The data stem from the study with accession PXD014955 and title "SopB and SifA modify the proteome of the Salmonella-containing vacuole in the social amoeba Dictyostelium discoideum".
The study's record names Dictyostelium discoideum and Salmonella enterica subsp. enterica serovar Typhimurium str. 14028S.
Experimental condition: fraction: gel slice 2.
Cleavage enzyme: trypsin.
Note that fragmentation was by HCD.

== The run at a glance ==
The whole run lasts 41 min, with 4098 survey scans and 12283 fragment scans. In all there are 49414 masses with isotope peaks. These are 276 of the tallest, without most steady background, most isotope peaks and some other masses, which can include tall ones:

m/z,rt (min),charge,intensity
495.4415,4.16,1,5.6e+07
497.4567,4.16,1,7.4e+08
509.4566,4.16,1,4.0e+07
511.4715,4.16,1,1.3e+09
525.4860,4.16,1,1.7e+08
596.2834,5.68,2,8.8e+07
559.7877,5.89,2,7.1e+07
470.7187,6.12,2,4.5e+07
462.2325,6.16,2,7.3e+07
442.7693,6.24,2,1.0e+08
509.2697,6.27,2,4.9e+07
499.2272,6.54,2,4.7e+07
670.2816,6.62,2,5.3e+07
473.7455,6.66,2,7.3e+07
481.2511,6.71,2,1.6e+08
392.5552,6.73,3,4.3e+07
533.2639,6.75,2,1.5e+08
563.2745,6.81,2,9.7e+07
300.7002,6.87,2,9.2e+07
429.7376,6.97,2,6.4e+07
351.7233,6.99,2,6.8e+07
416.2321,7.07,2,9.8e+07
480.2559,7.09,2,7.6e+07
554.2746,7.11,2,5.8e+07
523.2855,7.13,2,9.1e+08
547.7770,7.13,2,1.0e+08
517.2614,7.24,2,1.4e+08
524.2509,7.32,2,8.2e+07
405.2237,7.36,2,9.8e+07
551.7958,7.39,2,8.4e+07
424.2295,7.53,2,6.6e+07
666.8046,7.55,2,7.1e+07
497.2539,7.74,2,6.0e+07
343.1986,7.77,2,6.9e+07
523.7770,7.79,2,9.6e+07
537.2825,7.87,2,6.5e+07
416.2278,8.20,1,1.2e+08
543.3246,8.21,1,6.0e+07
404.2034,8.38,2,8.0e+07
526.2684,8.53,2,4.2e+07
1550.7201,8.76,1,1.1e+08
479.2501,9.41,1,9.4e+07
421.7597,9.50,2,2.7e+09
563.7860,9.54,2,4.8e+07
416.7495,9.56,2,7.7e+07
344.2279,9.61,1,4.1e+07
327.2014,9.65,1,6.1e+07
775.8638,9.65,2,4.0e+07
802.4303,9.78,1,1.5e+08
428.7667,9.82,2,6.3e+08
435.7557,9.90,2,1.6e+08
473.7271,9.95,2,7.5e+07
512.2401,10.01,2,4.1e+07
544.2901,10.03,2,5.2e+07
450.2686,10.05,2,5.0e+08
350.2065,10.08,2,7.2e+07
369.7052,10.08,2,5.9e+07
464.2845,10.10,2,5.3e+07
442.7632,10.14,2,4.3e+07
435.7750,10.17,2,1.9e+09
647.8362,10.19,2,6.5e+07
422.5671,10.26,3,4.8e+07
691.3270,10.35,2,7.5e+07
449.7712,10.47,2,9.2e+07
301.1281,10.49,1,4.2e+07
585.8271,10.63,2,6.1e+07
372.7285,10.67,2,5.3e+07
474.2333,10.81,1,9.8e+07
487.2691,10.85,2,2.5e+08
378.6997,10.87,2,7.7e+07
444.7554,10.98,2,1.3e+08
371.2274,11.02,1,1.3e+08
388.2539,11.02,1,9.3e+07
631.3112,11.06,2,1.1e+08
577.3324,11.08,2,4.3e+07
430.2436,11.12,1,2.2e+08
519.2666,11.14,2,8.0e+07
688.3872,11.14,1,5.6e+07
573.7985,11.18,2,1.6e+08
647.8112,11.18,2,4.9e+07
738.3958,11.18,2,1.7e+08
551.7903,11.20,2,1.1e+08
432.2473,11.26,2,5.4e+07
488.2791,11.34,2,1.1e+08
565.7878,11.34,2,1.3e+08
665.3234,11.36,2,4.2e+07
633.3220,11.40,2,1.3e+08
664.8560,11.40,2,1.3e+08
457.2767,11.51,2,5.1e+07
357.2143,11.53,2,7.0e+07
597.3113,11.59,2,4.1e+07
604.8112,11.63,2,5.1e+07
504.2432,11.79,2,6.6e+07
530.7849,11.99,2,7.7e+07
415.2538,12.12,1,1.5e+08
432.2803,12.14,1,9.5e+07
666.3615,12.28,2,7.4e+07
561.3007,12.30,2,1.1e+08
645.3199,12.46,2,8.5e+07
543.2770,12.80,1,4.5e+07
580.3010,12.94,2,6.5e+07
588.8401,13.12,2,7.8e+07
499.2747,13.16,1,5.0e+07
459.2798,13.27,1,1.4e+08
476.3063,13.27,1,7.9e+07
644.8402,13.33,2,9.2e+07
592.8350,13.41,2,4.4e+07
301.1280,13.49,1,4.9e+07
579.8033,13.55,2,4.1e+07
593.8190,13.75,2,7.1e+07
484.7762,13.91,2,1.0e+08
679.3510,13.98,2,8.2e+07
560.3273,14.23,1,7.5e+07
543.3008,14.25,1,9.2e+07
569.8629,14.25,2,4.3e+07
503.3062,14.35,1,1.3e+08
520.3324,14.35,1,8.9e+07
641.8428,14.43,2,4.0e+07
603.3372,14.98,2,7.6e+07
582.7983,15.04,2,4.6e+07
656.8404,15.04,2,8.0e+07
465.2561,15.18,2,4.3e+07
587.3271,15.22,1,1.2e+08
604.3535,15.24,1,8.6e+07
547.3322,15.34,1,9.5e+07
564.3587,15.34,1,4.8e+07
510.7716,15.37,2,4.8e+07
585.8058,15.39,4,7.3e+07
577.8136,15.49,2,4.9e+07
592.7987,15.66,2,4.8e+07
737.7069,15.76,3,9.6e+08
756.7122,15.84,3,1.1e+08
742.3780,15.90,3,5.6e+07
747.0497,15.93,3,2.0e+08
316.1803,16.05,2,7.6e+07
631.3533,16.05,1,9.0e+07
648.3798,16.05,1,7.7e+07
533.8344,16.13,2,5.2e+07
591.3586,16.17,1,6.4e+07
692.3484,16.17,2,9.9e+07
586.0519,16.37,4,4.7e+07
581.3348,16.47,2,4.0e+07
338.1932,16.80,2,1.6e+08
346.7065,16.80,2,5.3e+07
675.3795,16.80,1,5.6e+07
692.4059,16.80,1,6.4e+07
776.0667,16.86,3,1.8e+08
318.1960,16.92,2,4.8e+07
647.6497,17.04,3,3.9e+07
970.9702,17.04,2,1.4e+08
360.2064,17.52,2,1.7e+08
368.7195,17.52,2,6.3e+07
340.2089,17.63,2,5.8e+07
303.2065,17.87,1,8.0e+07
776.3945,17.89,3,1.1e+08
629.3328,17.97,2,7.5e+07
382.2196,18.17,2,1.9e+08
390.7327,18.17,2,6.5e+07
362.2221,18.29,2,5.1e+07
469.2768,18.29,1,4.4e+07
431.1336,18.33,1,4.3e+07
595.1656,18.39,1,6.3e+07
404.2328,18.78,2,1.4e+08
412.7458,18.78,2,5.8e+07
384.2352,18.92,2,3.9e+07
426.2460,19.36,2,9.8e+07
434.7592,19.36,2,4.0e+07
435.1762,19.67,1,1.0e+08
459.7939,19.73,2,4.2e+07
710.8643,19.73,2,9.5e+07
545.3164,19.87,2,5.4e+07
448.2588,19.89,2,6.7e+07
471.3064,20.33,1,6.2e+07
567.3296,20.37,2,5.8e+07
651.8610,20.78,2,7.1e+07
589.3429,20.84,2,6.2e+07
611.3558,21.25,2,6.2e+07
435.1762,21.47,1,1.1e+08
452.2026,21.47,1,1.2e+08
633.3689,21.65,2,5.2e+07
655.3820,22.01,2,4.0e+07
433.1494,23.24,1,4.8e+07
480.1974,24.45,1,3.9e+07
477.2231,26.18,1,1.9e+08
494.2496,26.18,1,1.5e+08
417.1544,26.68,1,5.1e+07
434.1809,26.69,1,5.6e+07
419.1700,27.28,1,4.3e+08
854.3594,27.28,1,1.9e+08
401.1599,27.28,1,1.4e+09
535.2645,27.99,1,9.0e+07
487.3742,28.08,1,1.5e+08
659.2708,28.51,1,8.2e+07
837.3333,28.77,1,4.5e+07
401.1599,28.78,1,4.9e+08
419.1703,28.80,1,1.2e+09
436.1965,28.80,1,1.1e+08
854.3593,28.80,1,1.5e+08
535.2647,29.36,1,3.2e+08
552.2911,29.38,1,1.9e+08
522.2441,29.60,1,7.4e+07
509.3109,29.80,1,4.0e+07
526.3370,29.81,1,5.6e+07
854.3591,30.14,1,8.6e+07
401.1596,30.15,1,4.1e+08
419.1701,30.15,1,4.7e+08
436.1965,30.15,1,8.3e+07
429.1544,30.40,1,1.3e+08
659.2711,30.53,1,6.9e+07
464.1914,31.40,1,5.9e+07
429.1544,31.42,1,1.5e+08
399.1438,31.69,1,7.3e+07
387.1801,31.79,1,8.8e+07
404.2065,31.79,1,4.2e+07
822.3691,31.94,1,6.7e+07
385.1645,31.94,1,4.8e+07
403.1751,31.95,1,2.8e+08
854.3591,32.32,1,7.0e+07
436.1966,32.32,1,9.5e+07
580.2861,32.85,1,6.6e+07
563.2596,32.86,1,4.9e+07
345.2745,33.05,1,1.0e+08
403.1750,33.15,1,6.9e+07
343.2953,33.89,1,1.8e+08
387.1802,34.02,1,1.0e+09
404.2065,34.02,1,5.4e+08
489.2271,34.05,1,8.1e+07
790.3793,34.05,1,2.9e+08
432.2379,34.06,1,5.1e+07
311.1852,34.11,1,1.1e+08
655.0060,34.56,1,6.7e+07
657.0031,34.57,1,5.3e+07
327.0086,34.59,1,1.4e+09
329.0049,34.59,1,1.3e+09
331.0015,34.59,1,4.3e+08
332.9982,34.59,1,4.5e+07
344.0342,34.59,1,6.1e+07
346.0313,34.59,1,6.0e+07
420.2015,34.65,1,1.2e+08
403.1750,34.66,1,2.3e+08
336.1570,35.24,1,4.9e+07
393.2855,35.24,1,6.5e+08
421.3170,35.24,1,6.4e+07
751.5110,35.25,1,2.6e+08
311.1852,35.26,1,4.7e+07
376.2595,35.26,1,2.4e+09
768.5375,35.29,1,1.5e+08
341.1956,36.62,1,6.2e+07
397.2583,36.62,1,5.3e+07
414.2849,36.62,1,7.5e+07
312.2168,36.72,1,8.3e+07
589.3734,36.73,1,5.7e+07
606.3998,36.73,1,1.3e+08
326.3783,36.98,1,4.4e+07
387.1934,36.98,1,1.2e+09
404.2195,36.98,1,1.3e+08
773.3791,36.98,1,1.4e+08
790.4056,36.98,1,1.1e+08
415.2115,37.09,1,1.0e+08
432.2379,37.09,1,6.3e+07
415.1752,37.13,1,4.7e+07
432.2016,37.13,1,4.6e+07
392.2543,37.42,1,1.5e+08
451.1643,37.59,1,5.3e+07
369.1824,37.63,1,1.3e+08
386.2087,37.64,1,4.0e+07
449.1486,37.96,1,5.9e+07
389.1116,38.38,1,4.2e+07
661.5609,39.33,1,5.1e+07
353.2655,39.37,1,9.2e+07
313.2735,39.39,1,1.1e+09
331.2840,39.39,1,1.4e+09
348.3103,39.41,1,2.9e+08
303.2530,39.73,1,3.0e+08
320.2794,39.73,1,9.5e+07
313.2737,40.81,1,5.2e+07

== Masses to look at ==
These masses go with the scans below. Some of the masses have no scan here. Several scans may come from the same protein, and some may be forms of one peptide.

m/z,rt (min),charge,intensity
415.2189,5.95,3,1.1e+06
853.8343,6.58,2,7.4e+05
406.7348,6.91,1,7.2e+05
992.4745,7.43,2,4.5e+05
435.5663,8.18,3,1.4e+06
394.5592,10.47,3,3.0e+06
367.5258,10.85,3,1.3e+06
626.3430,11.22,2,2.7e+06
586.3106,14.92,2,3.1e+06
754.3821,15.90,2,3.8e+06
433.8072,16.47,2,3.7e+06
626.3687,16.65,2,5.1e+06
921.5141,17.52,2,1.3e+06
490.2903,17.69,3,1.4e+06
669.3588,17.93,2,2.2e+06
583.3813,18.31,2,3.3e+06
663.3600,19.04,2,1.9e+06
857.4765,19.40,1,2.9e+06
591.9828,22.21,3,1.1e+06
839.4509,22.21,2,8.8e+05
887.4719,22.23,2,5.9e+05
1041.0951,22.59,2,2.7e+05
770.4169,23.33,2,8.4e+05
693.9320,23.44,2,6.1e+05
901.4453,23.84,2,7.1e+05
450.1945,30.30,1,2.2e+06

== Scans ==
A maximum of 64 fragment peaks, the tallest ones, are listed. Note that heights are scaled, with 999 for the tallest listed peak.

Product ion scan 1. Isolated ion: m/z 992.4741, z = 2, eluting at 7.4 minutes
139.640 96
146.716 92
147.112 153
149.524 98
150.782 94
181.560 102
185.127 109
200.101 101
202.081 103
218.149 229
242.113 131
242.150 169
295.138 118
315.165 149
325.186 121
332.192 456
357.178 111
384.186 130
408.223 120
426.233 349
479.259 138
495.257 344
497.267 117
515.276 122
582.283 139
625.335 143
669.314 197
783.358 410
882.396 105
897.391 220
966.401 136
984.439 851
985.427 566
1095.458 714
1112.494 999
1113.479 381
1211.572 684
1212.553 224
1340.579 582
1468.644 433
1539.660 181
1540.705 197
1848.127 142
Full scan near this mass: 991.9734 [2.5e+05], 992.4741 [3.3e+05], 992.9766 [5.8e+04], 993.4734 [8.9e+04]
Best candidate: LAGTTAQEVQSNNSSYNAK picked at isotope +1 - very strong
Protein: eIF-2-alpha kinase activator GCN1 (gcn1, Q54WR2)
Ions assigned: y1 at 147.112, b2 at 185.127, internal-AQ at 200.101, internal-SN at 202.081, y2 at 218.149, b3 at 242.150, y3-NH3 at 315.165, b4-H2O at 325.186, y3 at 332.192, internal-QEV at 357.178, b5-H2O at 426.233, y4 at 495.257, b6-H2O at 497.267, b6 at 515.276, y5 at 582.283, b7-H2O at 625.335, y6 at 669.314, y7 at 783.358, y8 at 897.391, y9 at 984.439, y10-NH3 at 1095.458, y10 at 1112.494, y11 at 1211.572, y12 at 1340.579, y13 at 1468.644

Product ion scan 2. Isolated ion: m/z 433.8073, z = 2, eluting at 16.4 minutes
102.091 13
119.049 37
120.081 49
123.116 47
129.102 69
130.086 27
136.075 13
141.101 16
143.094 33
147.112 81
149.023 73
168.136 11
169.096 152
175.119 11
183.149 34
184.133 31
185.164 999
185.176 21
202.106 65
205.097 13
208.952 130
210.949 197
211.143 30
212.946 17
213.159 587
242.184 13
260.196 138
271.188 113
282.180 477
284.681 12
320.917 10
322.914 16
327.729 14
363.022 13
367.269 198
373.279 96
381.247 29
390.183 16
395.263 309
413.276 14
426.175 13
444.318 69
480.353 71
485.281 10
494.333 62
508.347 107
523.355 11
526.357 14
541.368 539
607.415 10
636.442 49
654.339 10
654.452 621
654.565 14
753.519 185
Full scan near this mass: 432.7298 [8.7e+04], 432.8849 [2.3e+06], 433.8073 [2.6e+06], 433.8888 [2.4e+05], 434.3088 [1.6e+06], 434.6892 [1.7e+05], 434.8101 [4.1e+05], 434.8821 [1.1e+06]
Best candidate: IVLPALLK - very strong
Protein: eIF-2-alpha kinase activator GCN1 (gcn1, Q54WR2)
Ions assigned: y1-H2O at 129.102, y1-NH3 at 130.086, internal-PA-CO at 141.101, y1 at 147.112, internal-PA at 169.096, internal-LP-CO at 183.149, a2 at 185.164, internal-LP at 211.143, b2 at 213.159, y2-H2O at 242.184, y2 at 260.196, y5^2 at 271.188, internal-LPA at 282.180, y6^2 at 327.729, y3 at 373.279, internal-VLPA at 381.247, internal-LPAL at 395.263, y4 at 444.318, b5 at 494.333, y5 at 541.368, b6 at 607.415, y6 at 654.452, y7 at 753.519

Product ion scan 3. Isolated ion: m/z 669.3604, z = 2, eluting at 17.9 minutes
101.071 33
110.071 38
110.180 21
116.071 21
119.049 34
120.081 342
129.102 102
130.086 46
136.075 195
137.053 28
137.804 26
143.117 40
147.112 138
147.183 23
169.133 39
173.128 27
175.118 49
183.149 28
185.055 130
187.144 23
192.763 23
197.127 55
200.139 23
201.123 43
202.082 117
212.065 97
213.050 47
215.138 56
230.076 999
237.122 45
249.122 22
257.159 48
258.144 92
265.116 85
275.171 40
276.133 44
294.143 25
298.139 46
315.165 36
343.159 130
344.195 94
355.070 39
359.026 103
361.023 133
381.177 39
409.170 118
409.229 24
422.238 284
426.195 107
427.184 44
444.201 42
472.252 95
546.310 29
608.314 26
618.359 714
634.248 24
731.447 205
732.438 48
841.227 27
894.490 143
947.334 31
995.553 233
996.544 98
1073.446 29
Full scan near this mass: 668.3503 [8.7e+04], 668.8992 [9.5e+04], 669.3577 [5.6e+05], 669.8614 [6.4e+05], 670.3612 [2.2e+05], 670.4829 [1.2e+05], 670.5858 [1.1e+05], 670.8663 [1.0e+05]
Best candidate: DNLTYLPVFQK - very strong
Protein: eIF-2-alpha kinase activator GCN1 (gcn1, Q54WR2)
Ions assigned: imm Q at 101.071, imm F at 120.081, y1-H2O at 129.102, y1-NH3 at 130.086, imm Y at 136.075, y1 at 147.112, internal-PV-CO at 169.133, internal-LT-CO at 187.144, internal-PV at 197.127, a2 at 202.082, b2-H2O at 212.065, b2-NH3 at 213.050, internal-LT at 215.138, b2 at 230.076, internal-TY-CO at 237.122, y2-H2O at 257.159, y2-NH3 at 258.144, internal-TY at 265.116, y2 at 275.171, internal-FQ at 276.133, a3 at 315.165, b3 at 343.159, internal-PVF at 344.195, y3 at 422.238, b4-H2O at 426.195, b4-NH3 at 427.184, internal-PVFQ at 472.252, y9-NH3^2 at 546.310, y5 at 618.359, y6 at 731.447, y8 at 995.553

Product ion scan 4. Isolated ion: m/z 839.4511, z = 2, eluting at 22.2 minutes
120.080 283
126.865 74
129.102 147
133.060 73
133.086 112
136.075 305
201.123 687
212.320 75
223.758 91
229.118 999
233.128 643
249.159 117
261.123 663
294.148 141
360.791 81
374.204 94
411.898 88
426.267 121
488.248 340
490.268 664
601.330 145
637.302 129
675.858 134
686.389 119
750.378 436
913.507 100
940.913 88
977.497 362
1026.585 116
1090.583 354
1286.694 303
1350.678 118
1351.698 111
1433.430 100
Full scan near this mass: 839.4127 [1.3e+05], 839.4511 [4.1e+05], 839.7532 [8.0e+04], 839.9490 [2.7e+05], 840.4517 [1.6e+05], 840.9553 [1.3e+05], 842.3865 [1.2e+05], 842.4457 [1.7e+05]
Best candidate: DLVPYLNILM[+15.9949]PVM[+15.9949]K - very strong
Protein: eIF-2-alpha kinase activator GCN1 (gcn1, Q54WR2)
Ions assigned: y1-H2O at 129.102, imm Y at 136.075, a2 at 201.123, b2 at 229.118, internal-PY-CO at 233.128, internal-PY at 261.123, y2 at 294.148, internal-PYL at 374.204, y4-CH4SO at 426.267, internal-PYLN at 488.248, y4 at 490.268, internal-PYLNI at 601.330, y5 at 637.302, y11^2 at 675.858, y6-CH4SO at 686.389, y6 at 750.378, y8-CH4SO at 913.507, y8 at 977.497, y9 at 1090.583

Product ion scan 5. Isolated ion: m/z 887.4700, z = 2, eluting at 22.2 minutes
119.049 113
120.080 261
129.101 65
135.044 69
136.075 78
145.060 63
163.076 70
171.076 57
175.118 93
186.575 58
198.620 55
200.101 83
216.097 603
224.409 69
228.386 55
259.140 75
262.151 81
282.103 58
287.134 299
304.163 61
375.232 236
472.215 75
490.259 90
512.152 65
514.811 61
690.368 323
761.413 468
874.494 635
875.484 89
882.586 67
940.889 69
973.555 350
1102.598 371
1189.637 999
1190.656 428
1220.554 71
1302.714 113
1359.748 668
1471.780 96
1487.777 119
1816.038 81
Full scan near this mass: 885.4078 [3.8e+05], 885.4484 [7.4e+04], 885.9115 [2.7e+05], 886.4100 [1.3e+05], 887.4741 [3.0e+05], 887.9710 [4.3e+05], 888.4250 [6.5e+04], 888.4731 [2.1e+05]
Best candidate: SGAAQGLSEVLASLDISR - very strong
Protein: eIF-2-alpha kinase activator GCN1 (gcn1, Q54WR2)
Ions assigned: b2 at 145.060, y1 at 175.118, internal-AQ at 200.101, b3 at 216.097, a4 at 259.140, y2 at 262.151, b4 at 287.134, y3 at 375.232, b6 at 472.215, y4 at 490.259, y6 at 690.368, y7 at 761.413, y8 at 874.494, y9 at 973.555, y10 at 1102.598, y11 at 1189.637, y12 at 1302.714, y13 at 1359.748, y14 at 1487.777

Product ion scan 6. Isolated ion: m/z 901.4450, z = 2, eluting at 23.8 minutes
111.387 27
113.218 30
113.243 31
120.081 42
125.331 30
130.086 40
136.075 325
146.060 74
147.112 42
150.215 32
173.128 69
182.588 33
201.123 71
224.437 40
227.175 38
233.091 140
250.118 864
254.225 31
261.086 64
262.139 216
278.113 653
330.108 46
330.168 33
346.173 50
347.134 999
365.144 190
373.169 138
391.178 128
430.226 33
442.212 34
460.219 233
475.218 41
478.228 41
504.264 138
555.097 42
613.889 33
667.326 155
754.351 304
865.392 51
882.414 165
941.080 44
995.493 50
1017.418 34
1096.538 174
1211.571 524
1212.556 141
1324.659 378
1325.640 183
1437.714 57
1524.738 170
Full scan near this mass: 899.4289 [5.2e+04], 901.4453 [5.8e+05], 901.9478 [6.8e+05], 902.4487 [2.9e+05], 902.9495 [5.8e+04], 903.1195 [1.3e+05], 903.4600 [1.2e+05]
Best candidate: NYSILDTLQSYIEDK - very strong
Protein: eIF-2-alpha kinase activator GCN1 (gcn1, Q54WR2)
Ions assigned: y1-NH3 at 130.086, imm Y at 136.075, y1 at 147.112, internal-SI-CO at 173.128, internal-SI at 201.123, internal-IL at 227.175, a2 at 250.118, b2-NH3 at 261.086, y2 at 262.139, b2 at 278.113, b3-H2O at 347.134, b3 at 365.144, y3-H2O at 373.169, y3 at 391.178, internal-TLQS at 430.226, b4-H2O at 460.219, b4 at 478.228, y4 at 504.264, y5 at 667.326, y6 at 754.351, y7-NH3 at 865.392, y7 at 882.414, y8 at 995.493, y9 at 1096.538, y10 at 1211.571, y11 at 1324.659

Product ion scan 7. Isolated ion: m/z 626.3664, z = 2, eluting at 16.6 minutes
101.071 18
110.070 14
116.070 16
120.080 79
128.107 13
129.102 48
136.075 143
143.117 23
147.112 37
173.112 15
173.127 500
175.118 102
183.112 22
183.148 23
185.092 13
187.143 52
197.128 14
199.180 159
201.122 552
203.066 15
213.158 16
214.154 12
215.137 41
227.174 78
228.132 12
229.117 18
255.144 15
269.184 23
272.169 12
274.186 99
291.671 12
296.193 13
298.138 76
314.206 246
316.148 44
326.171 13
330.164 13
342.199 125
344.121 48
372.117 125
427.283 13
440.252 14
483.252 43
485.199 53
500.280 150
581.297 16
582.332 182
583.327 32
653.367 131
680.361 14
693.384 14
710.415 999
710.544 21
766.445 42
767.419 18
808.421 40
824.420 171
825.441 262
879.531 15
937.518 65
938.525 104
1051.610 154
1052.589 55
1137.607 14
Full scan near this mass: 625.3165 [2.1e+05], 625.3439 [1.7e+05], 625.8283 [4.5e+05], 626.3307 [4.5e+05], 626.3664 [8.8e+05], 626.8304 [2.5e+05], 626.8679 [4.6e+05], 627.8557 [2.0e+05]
Best candidate: TVLLDPIPEVR - very strong
Protein: eIF-2-alpha kinase activator GCN1 (gcn1, Q54WR2)
Ions assigned: a2 at 173.127, y1 at 175.118, b2-H2O at 183.112, internal-LL-CO at 199.180, b2 at 201.122, internal-VL at 213.158, internal-LL at 227.174, internal-LD at 229.117, y2 at 274.186, b3-H2O at 296.193, b3 at 314.206, internal-LDP at 326.171, internal-LLD at 342.199, y4-NH3 at 483.252, y4 at 500.280, y6-NH3 at 693.384, y6 at 710.415, y7-NH3 at 808.421, y7 at 825.441, y8 at 938.525, y9 at 1051.610

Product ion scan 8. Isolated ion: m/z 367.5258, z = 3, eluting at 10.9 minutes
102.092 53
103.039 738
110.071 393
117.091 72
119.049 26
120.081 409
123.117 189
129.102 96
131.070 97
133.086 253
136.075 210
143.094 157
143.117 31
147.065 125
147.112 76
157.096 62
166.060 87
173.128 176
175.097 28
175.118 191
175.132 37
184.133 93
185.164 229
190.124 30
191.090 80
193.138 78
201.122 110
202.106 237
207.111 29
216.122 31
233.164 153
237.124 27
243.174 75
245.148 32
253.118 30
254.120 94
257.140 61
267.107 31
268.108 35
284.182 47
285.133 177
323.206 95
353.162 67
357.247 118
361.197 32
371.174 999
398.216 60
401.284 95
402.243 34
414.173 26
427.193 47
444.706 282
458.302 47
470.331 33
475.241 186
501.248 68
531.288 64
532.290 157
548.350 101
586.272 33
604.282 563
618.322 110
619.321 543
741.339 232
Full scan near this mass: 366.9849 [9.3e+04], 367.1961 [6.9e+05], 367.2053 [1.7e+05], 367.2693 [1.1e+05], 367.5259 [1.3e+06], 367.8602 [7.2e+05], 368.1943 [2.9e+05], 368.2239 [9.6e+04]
Best candidate: VLFHENWR - very strong
Protein: eIF-2-alpha kinase activator GCN1 (gcn1, Q54WR2)
Ions assigned: imm H at 110.071, imm F at 120.081, y1 at 175.118, a2 at 185.164, y2 at 361.197, y5^2 at 371.174, internal-LFH at 398.216, internal-FHE at 414.173, y6^2 at 444.706, y3 at 475.241, y7^2 at 501.248, y4-H2O at 586.272, y4 at 604.282, y5 at 741.339

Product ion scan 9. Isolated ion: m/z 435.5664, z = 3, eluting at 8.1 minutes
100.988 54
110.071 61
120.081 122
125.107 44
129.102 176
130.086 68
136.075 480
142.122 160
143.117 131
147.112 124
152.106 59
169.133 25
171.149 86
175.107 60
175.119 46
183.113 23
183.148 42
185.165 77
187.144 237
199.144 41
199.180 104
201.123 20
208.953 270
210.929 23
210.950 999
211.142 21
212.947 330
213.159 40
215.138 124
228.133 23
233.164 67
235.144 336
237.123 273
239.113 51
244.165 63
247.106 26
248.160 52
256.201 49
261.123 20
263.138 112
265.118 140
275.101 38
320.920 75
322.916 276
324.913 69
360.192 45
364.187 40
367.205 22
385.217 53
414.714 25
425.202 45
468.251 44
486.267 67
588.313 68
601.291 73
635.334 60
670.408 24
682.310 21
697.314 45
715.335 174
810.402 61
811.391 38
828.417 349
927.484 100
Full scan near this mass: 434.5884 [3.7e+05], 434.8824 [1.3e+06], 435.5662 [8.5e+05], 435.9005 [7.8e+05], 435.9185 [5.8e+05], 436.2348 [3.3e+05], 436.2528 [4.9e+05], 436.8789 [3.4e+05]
Best candidate: LTYVLNDTHTK - very strong
Protein: eIF-2-alpha kinase activator GCN1 (gcn1, Q54WR2)
Ions assigned: imm H at 110.071, y1-H2O at 129.102, y1-NH3 at 130.086, imm Y at 136.075, y1 at 147.112, a2 at 187.144, b2 at 215.138, y2 at 248.160, b3-H2O at 360.192, y9^3 at 364.187, y3-H2O at 367.205, y3 at 385.217, y7^2 at 414.714, y4-H2O at 468.251, y4 at 486.267, y5 at 601.291, y6 at 715.335, y7-H2O at 810.402, y7-NH3 at 811.391, y7 at 828.417, y8 at 927.484

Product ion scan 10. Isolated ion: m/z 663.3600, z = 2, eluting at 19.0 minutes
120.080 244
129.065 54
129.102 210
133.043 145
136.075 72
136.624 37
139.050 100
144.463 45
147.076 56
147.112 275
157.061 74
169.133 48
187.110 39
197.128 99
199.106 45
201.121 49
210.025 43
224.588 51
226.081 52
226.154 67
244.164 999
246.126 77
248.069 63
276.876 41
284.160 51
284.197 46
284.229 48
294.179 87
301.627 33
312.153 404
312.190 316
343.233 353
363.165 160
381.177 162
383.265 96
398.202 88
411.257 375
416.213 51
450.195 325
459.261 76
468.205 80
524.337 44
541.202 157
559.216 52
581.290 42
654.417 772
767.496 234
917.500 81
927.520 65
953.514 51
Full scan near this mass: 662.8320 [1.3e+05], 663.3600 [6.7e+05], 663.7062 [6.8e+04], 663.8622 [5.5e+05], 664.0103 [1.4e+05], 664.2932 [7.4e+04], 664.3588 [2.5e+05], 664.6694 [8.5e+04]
Best candidate: [-17.0265]-QLSSC[+57.0215]LPTIVPK - very strong
Protein: eIF-2-alpha kinase activator GCN1 (gcn1, Q54WR2)
Ions assigned: y1-H2O at 129.102, imm C(cam) at 133.043, y1 at 147.112, a2 at 197.128, internal-PT at 199.106, internal-LS at 201.121, y2-H2O at 226.154, y2 at 244.164, internal-SC[+57.0215] at 248.069, a3 at 284.160, internal-LPT-H2O at 294.179, b3 at 312.153, internal-LPT at 312.190, y3 at 343.233, b4-H2O at 381.177, internal-PTIV at 411.257, b5-H2O at 541.202, b5 at 559.216, y6 at 654.417, y7 at 767.496

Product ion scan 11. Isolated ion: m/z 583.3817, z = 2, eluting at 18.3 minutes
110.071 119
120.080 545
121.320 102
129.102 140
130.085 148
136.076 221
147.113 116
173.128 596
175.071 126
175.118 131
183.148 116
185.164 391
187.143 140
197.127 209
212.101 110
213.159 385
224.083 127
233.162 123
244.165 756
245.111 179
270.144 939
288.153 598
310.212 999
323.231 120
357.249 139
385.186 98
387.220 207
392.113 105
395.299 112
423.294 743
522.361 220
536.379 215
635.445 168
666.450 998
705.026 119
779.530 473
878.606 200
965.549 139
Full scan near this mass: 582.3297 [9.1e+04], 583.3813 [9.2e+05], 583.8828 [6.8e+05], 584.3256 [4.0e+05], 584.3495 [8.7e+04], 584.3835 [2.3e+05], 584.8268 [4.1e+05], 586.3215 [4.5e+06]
Best candidate: SSIVLPVLIPK - very strong
Protein: eIF-2-alpha kinase activator GCN1 (gcn1, Q54WR2)
Ions assigned: y1-H2O at 129.102, y1-NH3 at 130.085, y1 at 147.113, b2 at 175.071, internal-IV-CO at 185.164, internal-PV at 197.127, internal-IV at 213.159, y2 at 244.165, b3-H2O at 270.144, b3 at 288.153, internal-VLP at 310.212, y3 at 357.249, b4 at 387.220, internal-IVLP at 423.294, y6 at 666.450, y7 at 779.530, y8 at 878.606

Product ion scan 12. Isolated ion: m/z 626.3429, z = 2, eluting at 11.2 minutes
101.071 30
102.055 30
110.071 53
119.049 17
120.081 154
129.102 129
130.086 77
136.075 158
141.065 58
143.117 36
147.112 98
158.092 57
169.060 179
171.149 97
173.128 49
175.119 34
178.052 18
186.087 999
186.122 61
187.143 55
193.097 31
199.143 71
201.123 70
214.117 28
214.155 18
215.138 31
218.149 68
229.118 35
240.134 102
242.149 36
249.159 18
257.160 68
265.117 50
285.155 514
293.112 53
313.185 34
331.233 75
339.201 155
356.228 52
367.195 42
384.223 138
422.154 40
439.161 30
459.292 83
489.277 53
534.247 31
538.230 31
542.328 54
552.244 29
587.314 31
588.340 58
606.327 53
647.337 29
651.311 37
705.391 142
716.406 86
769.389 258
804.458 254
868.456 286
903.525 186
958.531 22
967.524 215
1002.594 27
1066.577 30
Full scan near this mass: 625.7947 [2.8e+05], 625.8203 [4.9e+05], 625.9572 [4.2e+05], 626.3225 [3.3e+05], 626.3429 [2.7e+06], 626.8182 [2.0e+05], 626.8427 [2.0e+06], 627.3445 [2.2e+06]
Best candidate: ANVVVYM[+15.9949]GALAK - very strong
Protein: eIF-2-alpha kinase activator GCN1 (gcn1, Q54WR2)
Ions assigned: y1-H2O at 129.102, y1-NH3 at 130.086, imm Y at 136.075, y1 at 147.112, a2 at 158.092, b2-NH3 at 169.060, internal-VV-CO at 171.149, b2 at 186.087, internal-NV-CO at 186.122, internal-VV at 199.143, y2-NH3 at 201.123, internal-NV at 214.117, y2 at 218.149, internal-GAL at 242.149, a3 at 257.160, b3 at 285.155, internal-NVV at 313.185, y3 at 331.233, a4 at 356.228, b4-NH3 at 367.195, b4 at 384.223, internal-YM[+15.9949]GA at 439.161, y5 at 459.292, y6-CH4SO at 542.328, y6 at 606.327, y7-CH4SO at 705.391, y7 at 769.389, y8-CH4SO at 804.458, y8 at 868.456, y9-CH4SO at 903.525, y9 at 967.524, y10-CH4SO at 1002.594

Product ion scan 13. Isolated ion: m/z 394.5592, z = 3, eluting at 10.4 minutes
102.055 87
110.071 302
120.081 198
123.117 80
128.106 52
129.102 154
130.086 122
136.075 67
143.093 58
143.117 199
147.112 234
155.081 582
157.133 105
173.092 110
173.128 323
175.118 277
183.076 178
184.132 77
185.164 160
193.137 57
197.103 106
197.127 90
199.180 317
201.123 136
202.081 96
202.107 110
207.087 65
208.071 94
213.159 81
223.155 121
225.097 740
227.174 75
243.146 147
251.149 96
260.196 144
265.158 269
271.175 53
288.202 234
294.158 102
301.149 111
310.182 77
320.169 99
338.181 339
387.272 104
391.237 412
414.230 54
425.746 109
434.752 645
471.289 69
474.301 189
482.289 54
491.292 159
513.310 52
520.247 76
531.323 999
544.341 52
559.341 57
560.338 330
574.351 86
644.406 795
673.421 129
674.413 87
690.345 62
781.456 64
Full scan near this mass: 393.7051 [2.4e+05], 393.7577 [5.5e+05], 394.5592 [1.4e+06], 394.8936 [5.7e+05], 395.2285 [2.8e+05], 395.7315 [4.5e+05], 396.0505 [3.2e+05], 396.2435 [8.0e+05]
Best candidate: EALSHIGSVIR - very strong
Protein: eIF-2-alpha kinase activator GCN1 (gcn1, Q54WR2)
Ions assigned: a1 at 102.055, imm H at 110.071, a2 at 173.092, internal-LS-CO at 173.128, y1 at 175.118, b2-H2O at 183.076, internal-VI-CO at 185.164, internal-SH-CO at 197.103, internal-LS at 201.123, internal-SH-H2O at 207.087, internal-VI at 213.159, internal-HI-CO at 223.155, internal-SH at 225.097, internal-HI at 251.149, y2-NH3 at 271.175, y2 at 288.202, internal-LSH-H2O at 320.169, internal-LSH at 338.181, y3 at 387.272, y7^2 at 391.237, y8-H2O^2 at 425.746, y8^2 at 434.752, y4 at 474.301, y9-H2O^2 at 482.289, y9^2 at 491.292, y5-H2O at 513.310, b5-H2O at 520.247, y5 at 531.323, y6 at 644.406

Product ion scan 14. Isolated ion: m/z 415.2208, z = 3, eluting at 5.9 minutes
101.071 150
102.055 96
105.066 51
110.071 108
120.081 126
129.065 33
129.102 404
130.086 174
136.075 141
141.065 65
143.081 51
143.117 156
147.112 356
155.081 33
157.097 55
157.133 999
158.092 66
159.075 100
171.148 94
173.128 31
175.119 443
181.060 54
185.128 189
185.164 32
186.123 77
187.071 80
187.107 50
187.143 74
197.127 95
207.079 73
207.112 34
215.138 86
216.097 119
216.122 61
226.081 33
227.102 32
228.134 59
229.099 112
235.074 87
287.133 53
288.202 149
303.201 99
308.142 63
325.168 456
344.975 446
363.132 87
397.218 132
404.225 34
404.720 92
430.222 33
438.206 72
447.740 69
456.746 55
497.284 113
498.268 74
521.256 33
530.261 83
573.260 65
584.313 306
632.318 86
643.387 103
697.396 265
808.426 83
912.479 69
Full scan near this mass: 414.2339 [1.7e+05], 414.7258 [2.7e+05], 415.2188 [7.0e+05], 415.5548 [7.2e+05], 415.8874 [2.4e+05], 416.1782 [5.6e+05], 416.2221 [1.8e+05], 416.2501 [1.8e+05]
Best candidate: AIM[+15.9949]SQLSGHGVK - very strong
Protein: eIF-2-alpha kinase activator GCN1 (gcn1, Q54WR2)
Ions assigned: imm Q at 101.071, imm H at 110.071, y1-H2O at 129.102, y1-NH3 at 130.086, y1 at 147.112, a2 at 157.133, b2 at 185.128, y3 at 303.201, internal-M[+15.9949]SQ at 363.132, y8-H2O^2 at 404.225, y8-NH3^2 at 404.720, y9-H2O^2 at 447.740, y9^2 at 456.746, y5 at 497.284, y10-CH4SO^2 at 498.268, y10-H2O^2 at 521.256, y10^2 at 530.261, y6 at 584.313, y7 at 697.396, y8-NH3 at 808.426, y9 at 912.479

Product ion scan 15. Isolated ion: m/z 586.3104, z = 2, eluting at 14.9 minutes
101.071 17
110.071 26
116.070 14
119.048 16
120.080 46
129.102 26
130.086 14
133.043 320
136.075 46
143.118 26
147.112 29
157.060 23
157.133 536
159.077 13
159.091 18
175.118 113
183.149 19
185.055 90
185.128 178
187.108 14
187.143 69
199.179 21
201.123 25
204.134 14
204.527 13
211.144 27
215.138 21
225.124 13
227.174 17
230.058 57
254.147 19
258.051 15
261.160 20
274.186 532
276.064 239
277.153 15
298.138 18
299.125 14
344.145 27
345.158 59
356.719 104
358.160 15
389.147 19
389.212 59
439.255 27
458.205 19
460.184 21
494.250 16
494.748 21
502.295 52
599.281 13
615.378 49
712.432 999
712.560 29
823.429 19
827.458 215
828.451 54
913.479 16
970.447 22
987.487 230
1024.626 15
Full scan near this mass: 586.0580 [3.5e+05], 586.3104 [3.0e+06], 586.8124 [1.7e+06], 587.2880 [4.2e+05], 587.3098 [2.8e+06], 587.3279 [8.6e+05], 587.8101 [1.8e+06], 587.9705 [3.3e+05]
Best candidate: ALC[+57.0215]DPLIDVR - very strong
Protein: eIF-2-alpha kinase activator GCN1 (gcn1, Q54WR2)
Ions assigned: imm C(cam) at 133.043, a2 at 157.133, y1 at 175.118, internal-PL-CO at 183.149, b2 at 185.128, internal-LI-CO at 199.179, internal-PL at 211.144, internal-LI at 227.174, y2 at 274.186, internal-C[+57.0215]D at 276.064, b3 at 345.158, y6^2 at 356.719, internal-LC[+57.0215]D at 389.147, y3 at 389.212, internal-DPLI at 439.255, b4 at 460.184, y8^2 at 494.250, y4 at 502.295, y5 at 615.378, y6 at 712.432, y7 at 827.458, y8 at 987.487

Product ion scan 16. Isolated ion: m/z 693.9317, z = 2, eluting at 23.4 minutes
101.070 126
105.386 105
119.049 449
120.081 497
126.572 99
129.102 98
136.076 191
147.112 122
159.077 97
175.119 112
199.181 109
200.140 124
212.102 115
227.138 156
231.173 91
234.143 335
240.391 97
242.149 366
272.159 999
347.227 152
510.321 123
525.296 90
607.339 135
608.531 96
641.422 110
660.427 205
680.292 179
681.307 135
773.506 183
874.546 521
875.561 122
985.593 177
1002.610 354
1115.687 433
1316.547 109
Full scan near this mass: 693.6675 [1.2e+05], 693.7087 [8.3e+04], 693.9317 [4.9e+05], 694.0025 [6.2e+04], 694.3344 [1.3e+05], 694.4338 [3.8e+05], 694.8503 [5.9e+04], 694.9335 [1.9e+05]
Best candidate: SAILQTLSLLISK - very strong
Protein: eIF-2-alpha kinase activator GCN1 (gcn1, Q54WR2)
Ions assigned: imm Q at 101.070, y1-H2O at 129.102, y1 at 147.112, b2 at 159.077, y2 at 234.143, internal-LQ at 242.149, b3 at 272.159, y3 at 347.227, y6 at 660.427, y7 at 773.506, y8 at 874.546, y9-NH3 at 985.593, y9 at 1002.610, y10 at 1115.687

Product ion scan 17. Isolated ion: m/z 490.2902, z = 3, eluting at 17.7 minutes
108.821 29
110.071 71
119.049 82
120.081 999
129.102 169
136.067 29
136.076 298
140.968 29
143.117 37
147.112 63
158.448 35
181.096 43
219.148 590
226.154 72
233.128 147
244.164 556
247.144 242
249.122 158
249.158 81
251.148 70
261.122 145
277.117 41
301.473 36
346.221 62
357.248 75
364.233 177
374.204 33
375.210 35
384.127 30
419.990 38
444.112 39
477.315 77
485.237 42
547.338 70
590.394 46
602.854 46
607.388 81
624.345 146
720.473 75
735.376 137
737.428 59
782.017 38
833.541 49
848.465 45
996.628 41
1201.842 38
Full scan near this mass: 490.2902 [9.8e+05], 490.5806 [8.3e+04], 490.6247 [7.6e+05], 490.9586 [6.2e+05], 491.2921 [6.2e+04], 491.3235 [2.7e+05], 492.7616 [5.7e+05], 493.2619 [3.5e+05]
Best candidate: VFEPYIIHILPK - very strong
Protein: eIF-2-alpha kinase activator GCN1 (gcn1, Q54WR2)
Ions assigned: imm H at 110.071, imm F at 120.081, y1-H2O at 129.102, imm Y at 136.076, y1 at 147.112, a2 at 219.148, y2-H2O at 226.154, internal-PY-CO at 233.128, y2 at 244.164, b2 at 247.144, internal-FE-CO at 249.122, internal-IH at 251.148, internal-PY at 261.122, internal-FE at 277.117, y3 at 357.248, internal-IIH at 364.233, internal-PYI at 374.204, internal-IIHI at 477.315, y9^2 at 547.338, y10-H2O^2 at 602.854, y5 at 607.388, internal-PYIIH at 624.345, y6 at 720.473, internal-PYIIHI at 737.428, y8 at 996.628

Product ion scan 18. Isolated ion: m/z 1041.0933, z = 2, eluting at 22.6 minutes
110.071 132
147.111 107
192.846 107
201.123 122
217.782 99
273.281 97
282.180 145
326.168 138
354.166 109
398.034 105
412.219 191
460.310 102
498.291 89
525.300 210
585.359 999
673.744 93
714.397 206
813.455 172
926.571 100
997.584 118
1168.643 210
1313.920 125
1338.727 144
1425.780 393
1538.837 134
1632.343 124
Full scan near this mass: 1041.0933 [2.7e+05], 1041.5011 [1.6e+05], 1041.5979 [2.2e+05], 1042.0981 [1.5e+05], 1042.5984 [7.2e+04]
Best candidate: ISVATALSGLGNAIVEPEVLK - strong
Protein: eIF-2-alpha kinase activator GCN1 (gcn1, Q54WR2)
Ions assigned: y1 at 147.111, b2 at 201.123, b3-H2O at 282.180, internal-VEP at 326.168, b6-H2O at 525.300, y5 at 585.359, y6 at 714.397, y7 at 813.455, y9 at 997.584, y11 at 1168.643, y13 at 1338.727, y14 at 1425.780, y15 at 1538.837

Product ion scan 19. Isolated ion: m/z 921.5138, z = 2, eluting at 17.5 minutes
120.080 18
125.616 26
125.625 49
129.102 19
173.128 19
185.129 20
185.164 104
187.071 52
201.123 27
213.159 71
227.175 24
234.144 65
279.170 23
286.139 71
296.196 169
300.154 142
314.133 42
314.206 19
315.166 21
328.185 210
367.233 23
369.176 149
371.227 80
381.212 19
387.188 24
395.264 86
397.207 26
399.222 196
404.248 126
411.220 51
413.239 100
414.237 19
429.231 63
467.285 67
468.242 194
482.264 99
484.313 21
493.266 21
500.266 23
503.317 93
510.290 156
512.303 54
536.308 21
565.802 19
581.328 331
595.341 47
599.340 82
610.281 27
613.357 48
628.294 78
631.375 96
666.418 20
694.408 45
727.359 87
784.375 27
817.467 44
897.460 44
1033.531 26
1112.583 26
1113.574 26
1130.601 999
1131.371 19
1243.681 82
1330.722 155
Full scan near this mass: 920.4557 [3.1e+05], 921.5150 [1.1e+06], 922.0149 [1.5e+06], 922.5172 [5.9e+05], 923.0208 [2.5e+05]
Best candidate: LVDALSIPSESVQVGISK - very strong
Protein: eIF-2-alpha kinase activator GCN1 (gcn1, Q54WR2)
Ions assigned: y1-H2O at 129.102, internal-LS-CO at 173.128, internal-AL at 185.129, a2 at 185.164, internal-DA at 187.071, internal-LS at 201.123, b2 at 213.159, y2 at 234.144, internal-VDA at 286.139, internal-LSI-H2O at 296.196, internal-DAL at 300.154, internal-PSE at 314.133, internal-LSI at 314.206, internal-SVQ at 315.166, b3 at 328.185, a4 at 371.227, b4-H2O at 381.212, internal-DALS at 387.188, b4 at 399.222, y4 at 404.248, a5 at 484.313, y5 at 503.317, b5 at 512.303, y11^2 at 565.802, b6-H2O at 581.328, b6 at 599.340, y6-H2O at 613.357, internal-PSESVQ at 628.294, y6 at 631.375, b7-H2O at 694.408, y8 at 817.467, b11 at 1112.583, y11-NH3 at 1113.574, y11 at 1130.601, y12 at 1243.681, y13 at 1330.722

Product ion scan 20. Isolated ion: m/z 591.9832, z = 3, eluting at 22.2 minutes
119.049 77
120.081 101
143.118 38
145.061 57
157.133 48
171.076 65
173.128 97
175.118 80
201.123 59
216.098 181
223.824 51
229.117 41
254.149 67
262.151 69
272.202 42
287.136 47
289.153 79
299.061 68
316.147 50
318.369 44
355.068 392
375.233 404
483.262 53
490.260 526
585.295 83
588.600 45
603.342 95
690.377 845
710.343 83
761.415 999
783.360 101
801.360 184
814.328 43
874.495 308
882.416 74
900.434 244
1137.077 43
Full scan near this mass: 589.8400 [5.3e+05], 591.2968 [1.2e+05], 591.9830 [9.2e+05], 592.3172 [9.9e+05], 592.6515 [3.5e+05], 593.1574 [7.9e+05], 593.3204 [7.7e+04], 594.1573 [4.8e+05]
Same neutral mass as scan 5, at another charge and at about the same time. Shared peaks include scan 5's b4, y1, y2, y3, y4, y6, y7 and y8.
Best candidate: SGAAQGLSEVLASLDISR - very strong
Protein: eIF-2-alpha kinase activator GCN1 (gcn1, Q54WR2)
Ions assigned: b2 at 145.061, internal-LS-CO at 173.128, y1 at 175.118, internal-LS at 201.123, b3 at 216.098, internal-EV at 229.117, y2 at 262.151, b4 at 287.136, internal-SEV at 316.147, y3 at 375.233, y4 at 490.260, b7 at 585.295, y5 at 603.342, y6 at 690.377, y7 at 761.415, b9-H2O at 783.360, b9 at 801.360, y8 at 874.495, b10-H2O at 882.416, b10 at 900.434

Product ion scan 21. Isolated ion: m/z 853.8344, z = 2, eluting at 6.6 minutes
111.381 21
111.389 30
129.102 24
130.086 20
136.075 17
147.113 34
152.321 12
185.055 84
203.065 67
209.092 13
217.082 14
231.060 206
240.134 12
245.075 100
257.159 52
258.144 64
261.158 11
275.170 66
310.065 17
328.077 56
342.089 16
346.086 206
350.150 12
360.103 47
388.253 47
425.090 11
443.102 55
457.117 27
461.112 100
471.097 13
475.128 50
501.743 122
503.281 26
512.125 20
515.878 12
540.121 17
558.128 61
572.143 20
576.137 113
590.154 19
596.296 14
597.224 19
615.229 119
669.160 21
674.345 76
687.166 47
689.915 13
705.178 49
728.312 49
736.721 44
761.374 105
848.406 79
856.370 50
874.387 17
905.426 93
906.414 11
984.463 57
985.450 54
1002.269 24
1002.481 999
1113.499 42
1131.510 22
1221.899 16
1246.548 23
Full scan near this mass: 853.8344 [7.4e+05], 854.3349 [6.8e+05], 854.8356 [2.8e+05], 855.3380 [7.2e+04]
Best candidate: DDDDDEPGSSGNDIQK - very strong
Protein: eIF-2-alpha kinase activator GCN1 (gcn1, Q54WR2)
Ions assigned: y1-H2O at 129.102, y1-NH3 at 130.086, y1 at 147.113, a2 at 203.065, internal-DE-CO at 217.082, b2 at 231.060, internal-DE at 245.075, y2-H2O at 257.159, y2-NH3 at 258.144, y2 at 275.170, b3-H2O at 328.077, internal-DDE-H2O at 342.089, b3 at 346.086, internal-DDE at 360.103, y3 at 388.253, b4-H2O at 443.102, b4 at 461.112, internal-DDDE at 475.128, y10^2 at 501.743, y4 at 503.281, b5-H2O at 558.128, b5 at 576.137, y6 at 674.345, b6-H2O at 687.166, b6 at 705.178, y7 at 761.374, y8 at 848.406, y9 at 905.426, y10-H2O at 984.463, y10-NH3 at 985.450, y10 at 1002.481, y11 at 1131.510, y12 at 1246.548

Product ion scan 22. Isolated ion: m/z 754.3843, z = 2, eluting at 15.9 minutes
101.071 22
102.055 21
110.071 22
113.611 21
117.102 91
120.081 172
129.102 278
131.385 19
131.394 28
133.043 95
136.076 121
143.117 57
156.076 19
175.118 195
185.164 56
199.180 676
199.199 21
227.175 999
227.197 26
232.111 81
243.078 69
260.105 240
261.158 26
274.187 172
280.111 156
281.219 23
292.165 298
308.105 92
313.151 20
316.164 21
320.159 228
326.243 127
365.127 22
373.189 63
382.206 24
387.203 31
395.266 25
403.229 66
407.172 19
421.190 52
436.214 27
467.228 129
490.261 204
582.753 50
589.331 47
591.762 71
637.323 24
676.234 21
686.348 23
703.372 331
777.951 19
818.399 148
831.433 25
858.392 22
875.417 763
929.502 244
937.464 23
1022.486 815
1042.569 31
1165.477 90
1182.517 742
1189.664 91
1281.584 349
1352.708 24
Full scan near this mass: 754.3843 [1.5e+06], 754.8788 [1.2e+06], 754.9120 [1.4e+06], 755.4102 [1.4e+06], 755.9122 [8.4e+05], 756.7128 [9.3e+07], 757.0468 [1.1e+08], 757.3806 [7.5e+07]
Best candidate: LLVC[+57.0215]FGDNVSEVR - very strong
Protein: eIF-2-alpha kinase activator GCN1 (gcn1, Q54WR2)
Ions assigned: imm E at 102.055, imm F at 120.081, imm C(cam) at 133.043, y1 at 175.118, a2 at 199.180, b2 at 227.175, internal-VC[+57.0215]-CO at 232.111, internal-VC[+57.0215] at 260.105, y2 at 274.187, internal-C[+57.0215]F-CO at 280.111, internal-C[+57.0215]F at 308.105, b3 at 326.243, internal-C[+57.0215]FG at 365.127, internal-LVC[+57.0215] at 373.189, y3 at 403.229, internal-VC[+57.0215]F at 407.172, y4 at 490.261, y10-H2O^2 at 582.753, y5 at 589.331, y10^2 at 591.762, y6-NH3 at 686.348, y6 at 703.372, y7 at 818.399, y8-NH3 at 858.392, y8 at 875.417, y9 at 1022.486, y10 at 1182.517, y11 at 1281.584

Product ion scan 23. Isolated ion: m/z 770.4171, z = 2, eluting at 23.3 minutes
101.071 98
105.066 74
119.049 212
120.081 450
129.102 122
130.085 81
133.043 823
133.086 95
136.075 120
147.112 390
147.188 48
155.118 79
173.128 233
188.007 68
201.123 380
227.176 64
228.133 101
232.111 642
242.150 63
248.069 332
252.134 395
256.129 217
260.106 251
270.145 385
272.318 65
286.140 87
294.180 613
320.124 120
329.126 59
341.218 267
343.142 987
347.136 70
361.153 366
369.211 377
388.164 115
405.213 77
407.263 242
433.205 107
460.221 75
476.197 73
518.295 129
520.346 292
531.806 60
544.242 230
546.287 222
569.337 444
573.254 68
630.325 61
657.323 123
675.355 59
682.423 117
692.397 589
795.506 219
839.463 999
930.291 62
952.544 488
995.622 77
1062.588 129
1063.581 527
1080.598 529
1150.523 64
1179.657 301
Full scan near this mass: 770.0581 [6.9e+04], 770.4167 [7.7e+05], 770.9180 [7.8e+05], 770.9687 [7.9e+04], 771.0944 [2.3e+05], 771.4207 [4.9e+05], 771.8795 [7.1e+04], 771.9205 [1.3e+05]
Best candidate: LSC[+57.0215]VQLFGDLLFK - very strong
Protein: eIF-2-alpha kinase activator GCN1 (gcn1, Q54WR2)
Ions assigned: imm Q at 101.071, imm F at 120.081, y1-H2O at 129.102, y1-NH3 at 130.085, imm C(cam) at 133.043, y1 at 147.112, a2 at 173.128, b2 at 201.123, internal-LL at 227.176, internal-VQ at 228.133, internal-C[+57.0215]V-CO at 232.111, internal-QL at 242.150, internal-SC[+57.0215] at 248.069, internal-C[+57.0215]V at 260.106, internal-GDL at 286.140, y2 at 294.180, internal-FGD at 320.124, internal-SC[+57.0215]V-H2O at 329.126, internal-VQL at 341.218, b3-H2O at 343.142, internal-SC[+57.0215]V at 347.136, b3 at 361.153, internal-C[+57.0215]VQ at 388.164, y3 at 407.263, internal-LFGD at 433.205, b4 at 460.221, y4 at 520.346, y9-H2O^2 at 531.806, y6 at 692.397, y7 at 839.463, y8 at 952.544, y9-H2O at 1062.588, y9-NH3 at 1063.581, y9 at 1080.598, y10 at 1179.657
Probably co-isolated: LFNQLTNEDLQSIILPPLSR (3+), giving y5 at 569.337, y6 at 682.423, y7 at 795.506, y9 at 995.622

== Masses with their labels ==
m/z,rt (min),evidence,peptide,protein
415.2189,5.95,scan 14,AIM[+15.9949]SQLSGHGVK,gcn1
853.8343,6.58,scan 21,DDDDDEPGSSGNDIQK,gcn1
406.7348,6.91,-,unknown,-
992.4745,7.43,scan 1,LAGTTAQEVQSNNSSYNAK picked at isotope +1,gcn1
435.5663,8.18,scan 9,LTYVLNDTHTK,gcn1
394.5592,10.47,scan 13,EALSHIGSVIR,gcn1
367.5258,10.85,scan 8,VLFHENWR,gcn1
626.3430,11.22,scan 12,ANVVVYM[+15.9949]GALAK,gcn1
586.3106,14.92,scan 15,ALC[+57.0215]DPLIDVR,gcn1
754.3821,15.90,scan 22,LLVC[+57.0215]FGDNVSEVR,gcn1
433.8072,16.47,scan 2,IVLPALLK,gcn1
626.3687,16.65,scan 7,TVLLDPIPEVR,gcn1
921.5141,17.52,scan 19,LVDALSIPSESVQVGISK,gcn1
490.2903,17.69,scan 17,VFEPYIIHILPK,gcn1
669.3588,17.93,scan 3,DNLTYLPVFQK,gcn1
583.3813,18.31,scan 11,SSIVLPVLIPK,gcn1
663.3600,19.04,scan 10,[-17.0265]-QLSSC[+57.0215]LPTIVPK,gcn1
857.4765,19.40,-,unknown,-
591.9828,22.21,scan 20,SGAAQGLSEVLASLDISR,gcn1
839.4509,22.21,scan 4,DLVPYLNILM[+15.9949]PVM[+15.9949]K,gcn1
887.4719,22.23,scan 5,SGAAQGLSEVLASLDISR,gcn1
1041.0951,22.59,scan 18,ISVATALSGLGNAIVEPEVLK,gcn1
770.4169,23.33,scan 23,LSC[+57.0215]VQLFGDLLFK,gcn1
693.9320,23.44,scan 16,SAILQTLSLLISK,gcn1
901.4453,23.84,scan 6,NYSILDTLQSYIEDK,gcn1
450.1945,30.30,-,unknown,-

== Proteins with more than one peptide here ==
- Scans 1, 2, 3, 4, 5, 6, 7, 8, 9, 10, 11, 12, 13, 14, 15, 16, 17, 18, 19, 20, 21, 22 and 23: 22 peptides of eIF-2-alpha kinase activator GCN1 (gcn1, Q54WR2). These scans cover residues 1231-1251, 1315-1326, 1342-1359, 1414-1428, 1451-1475, 1484-1503, 1530-1552, 1559-1569, 1649-1673, 1713-1730, 1820-1827, 1830-1877, 2014-2023, 2077-2087, 2231-2241 and 2329-2341 of its 2667 residues.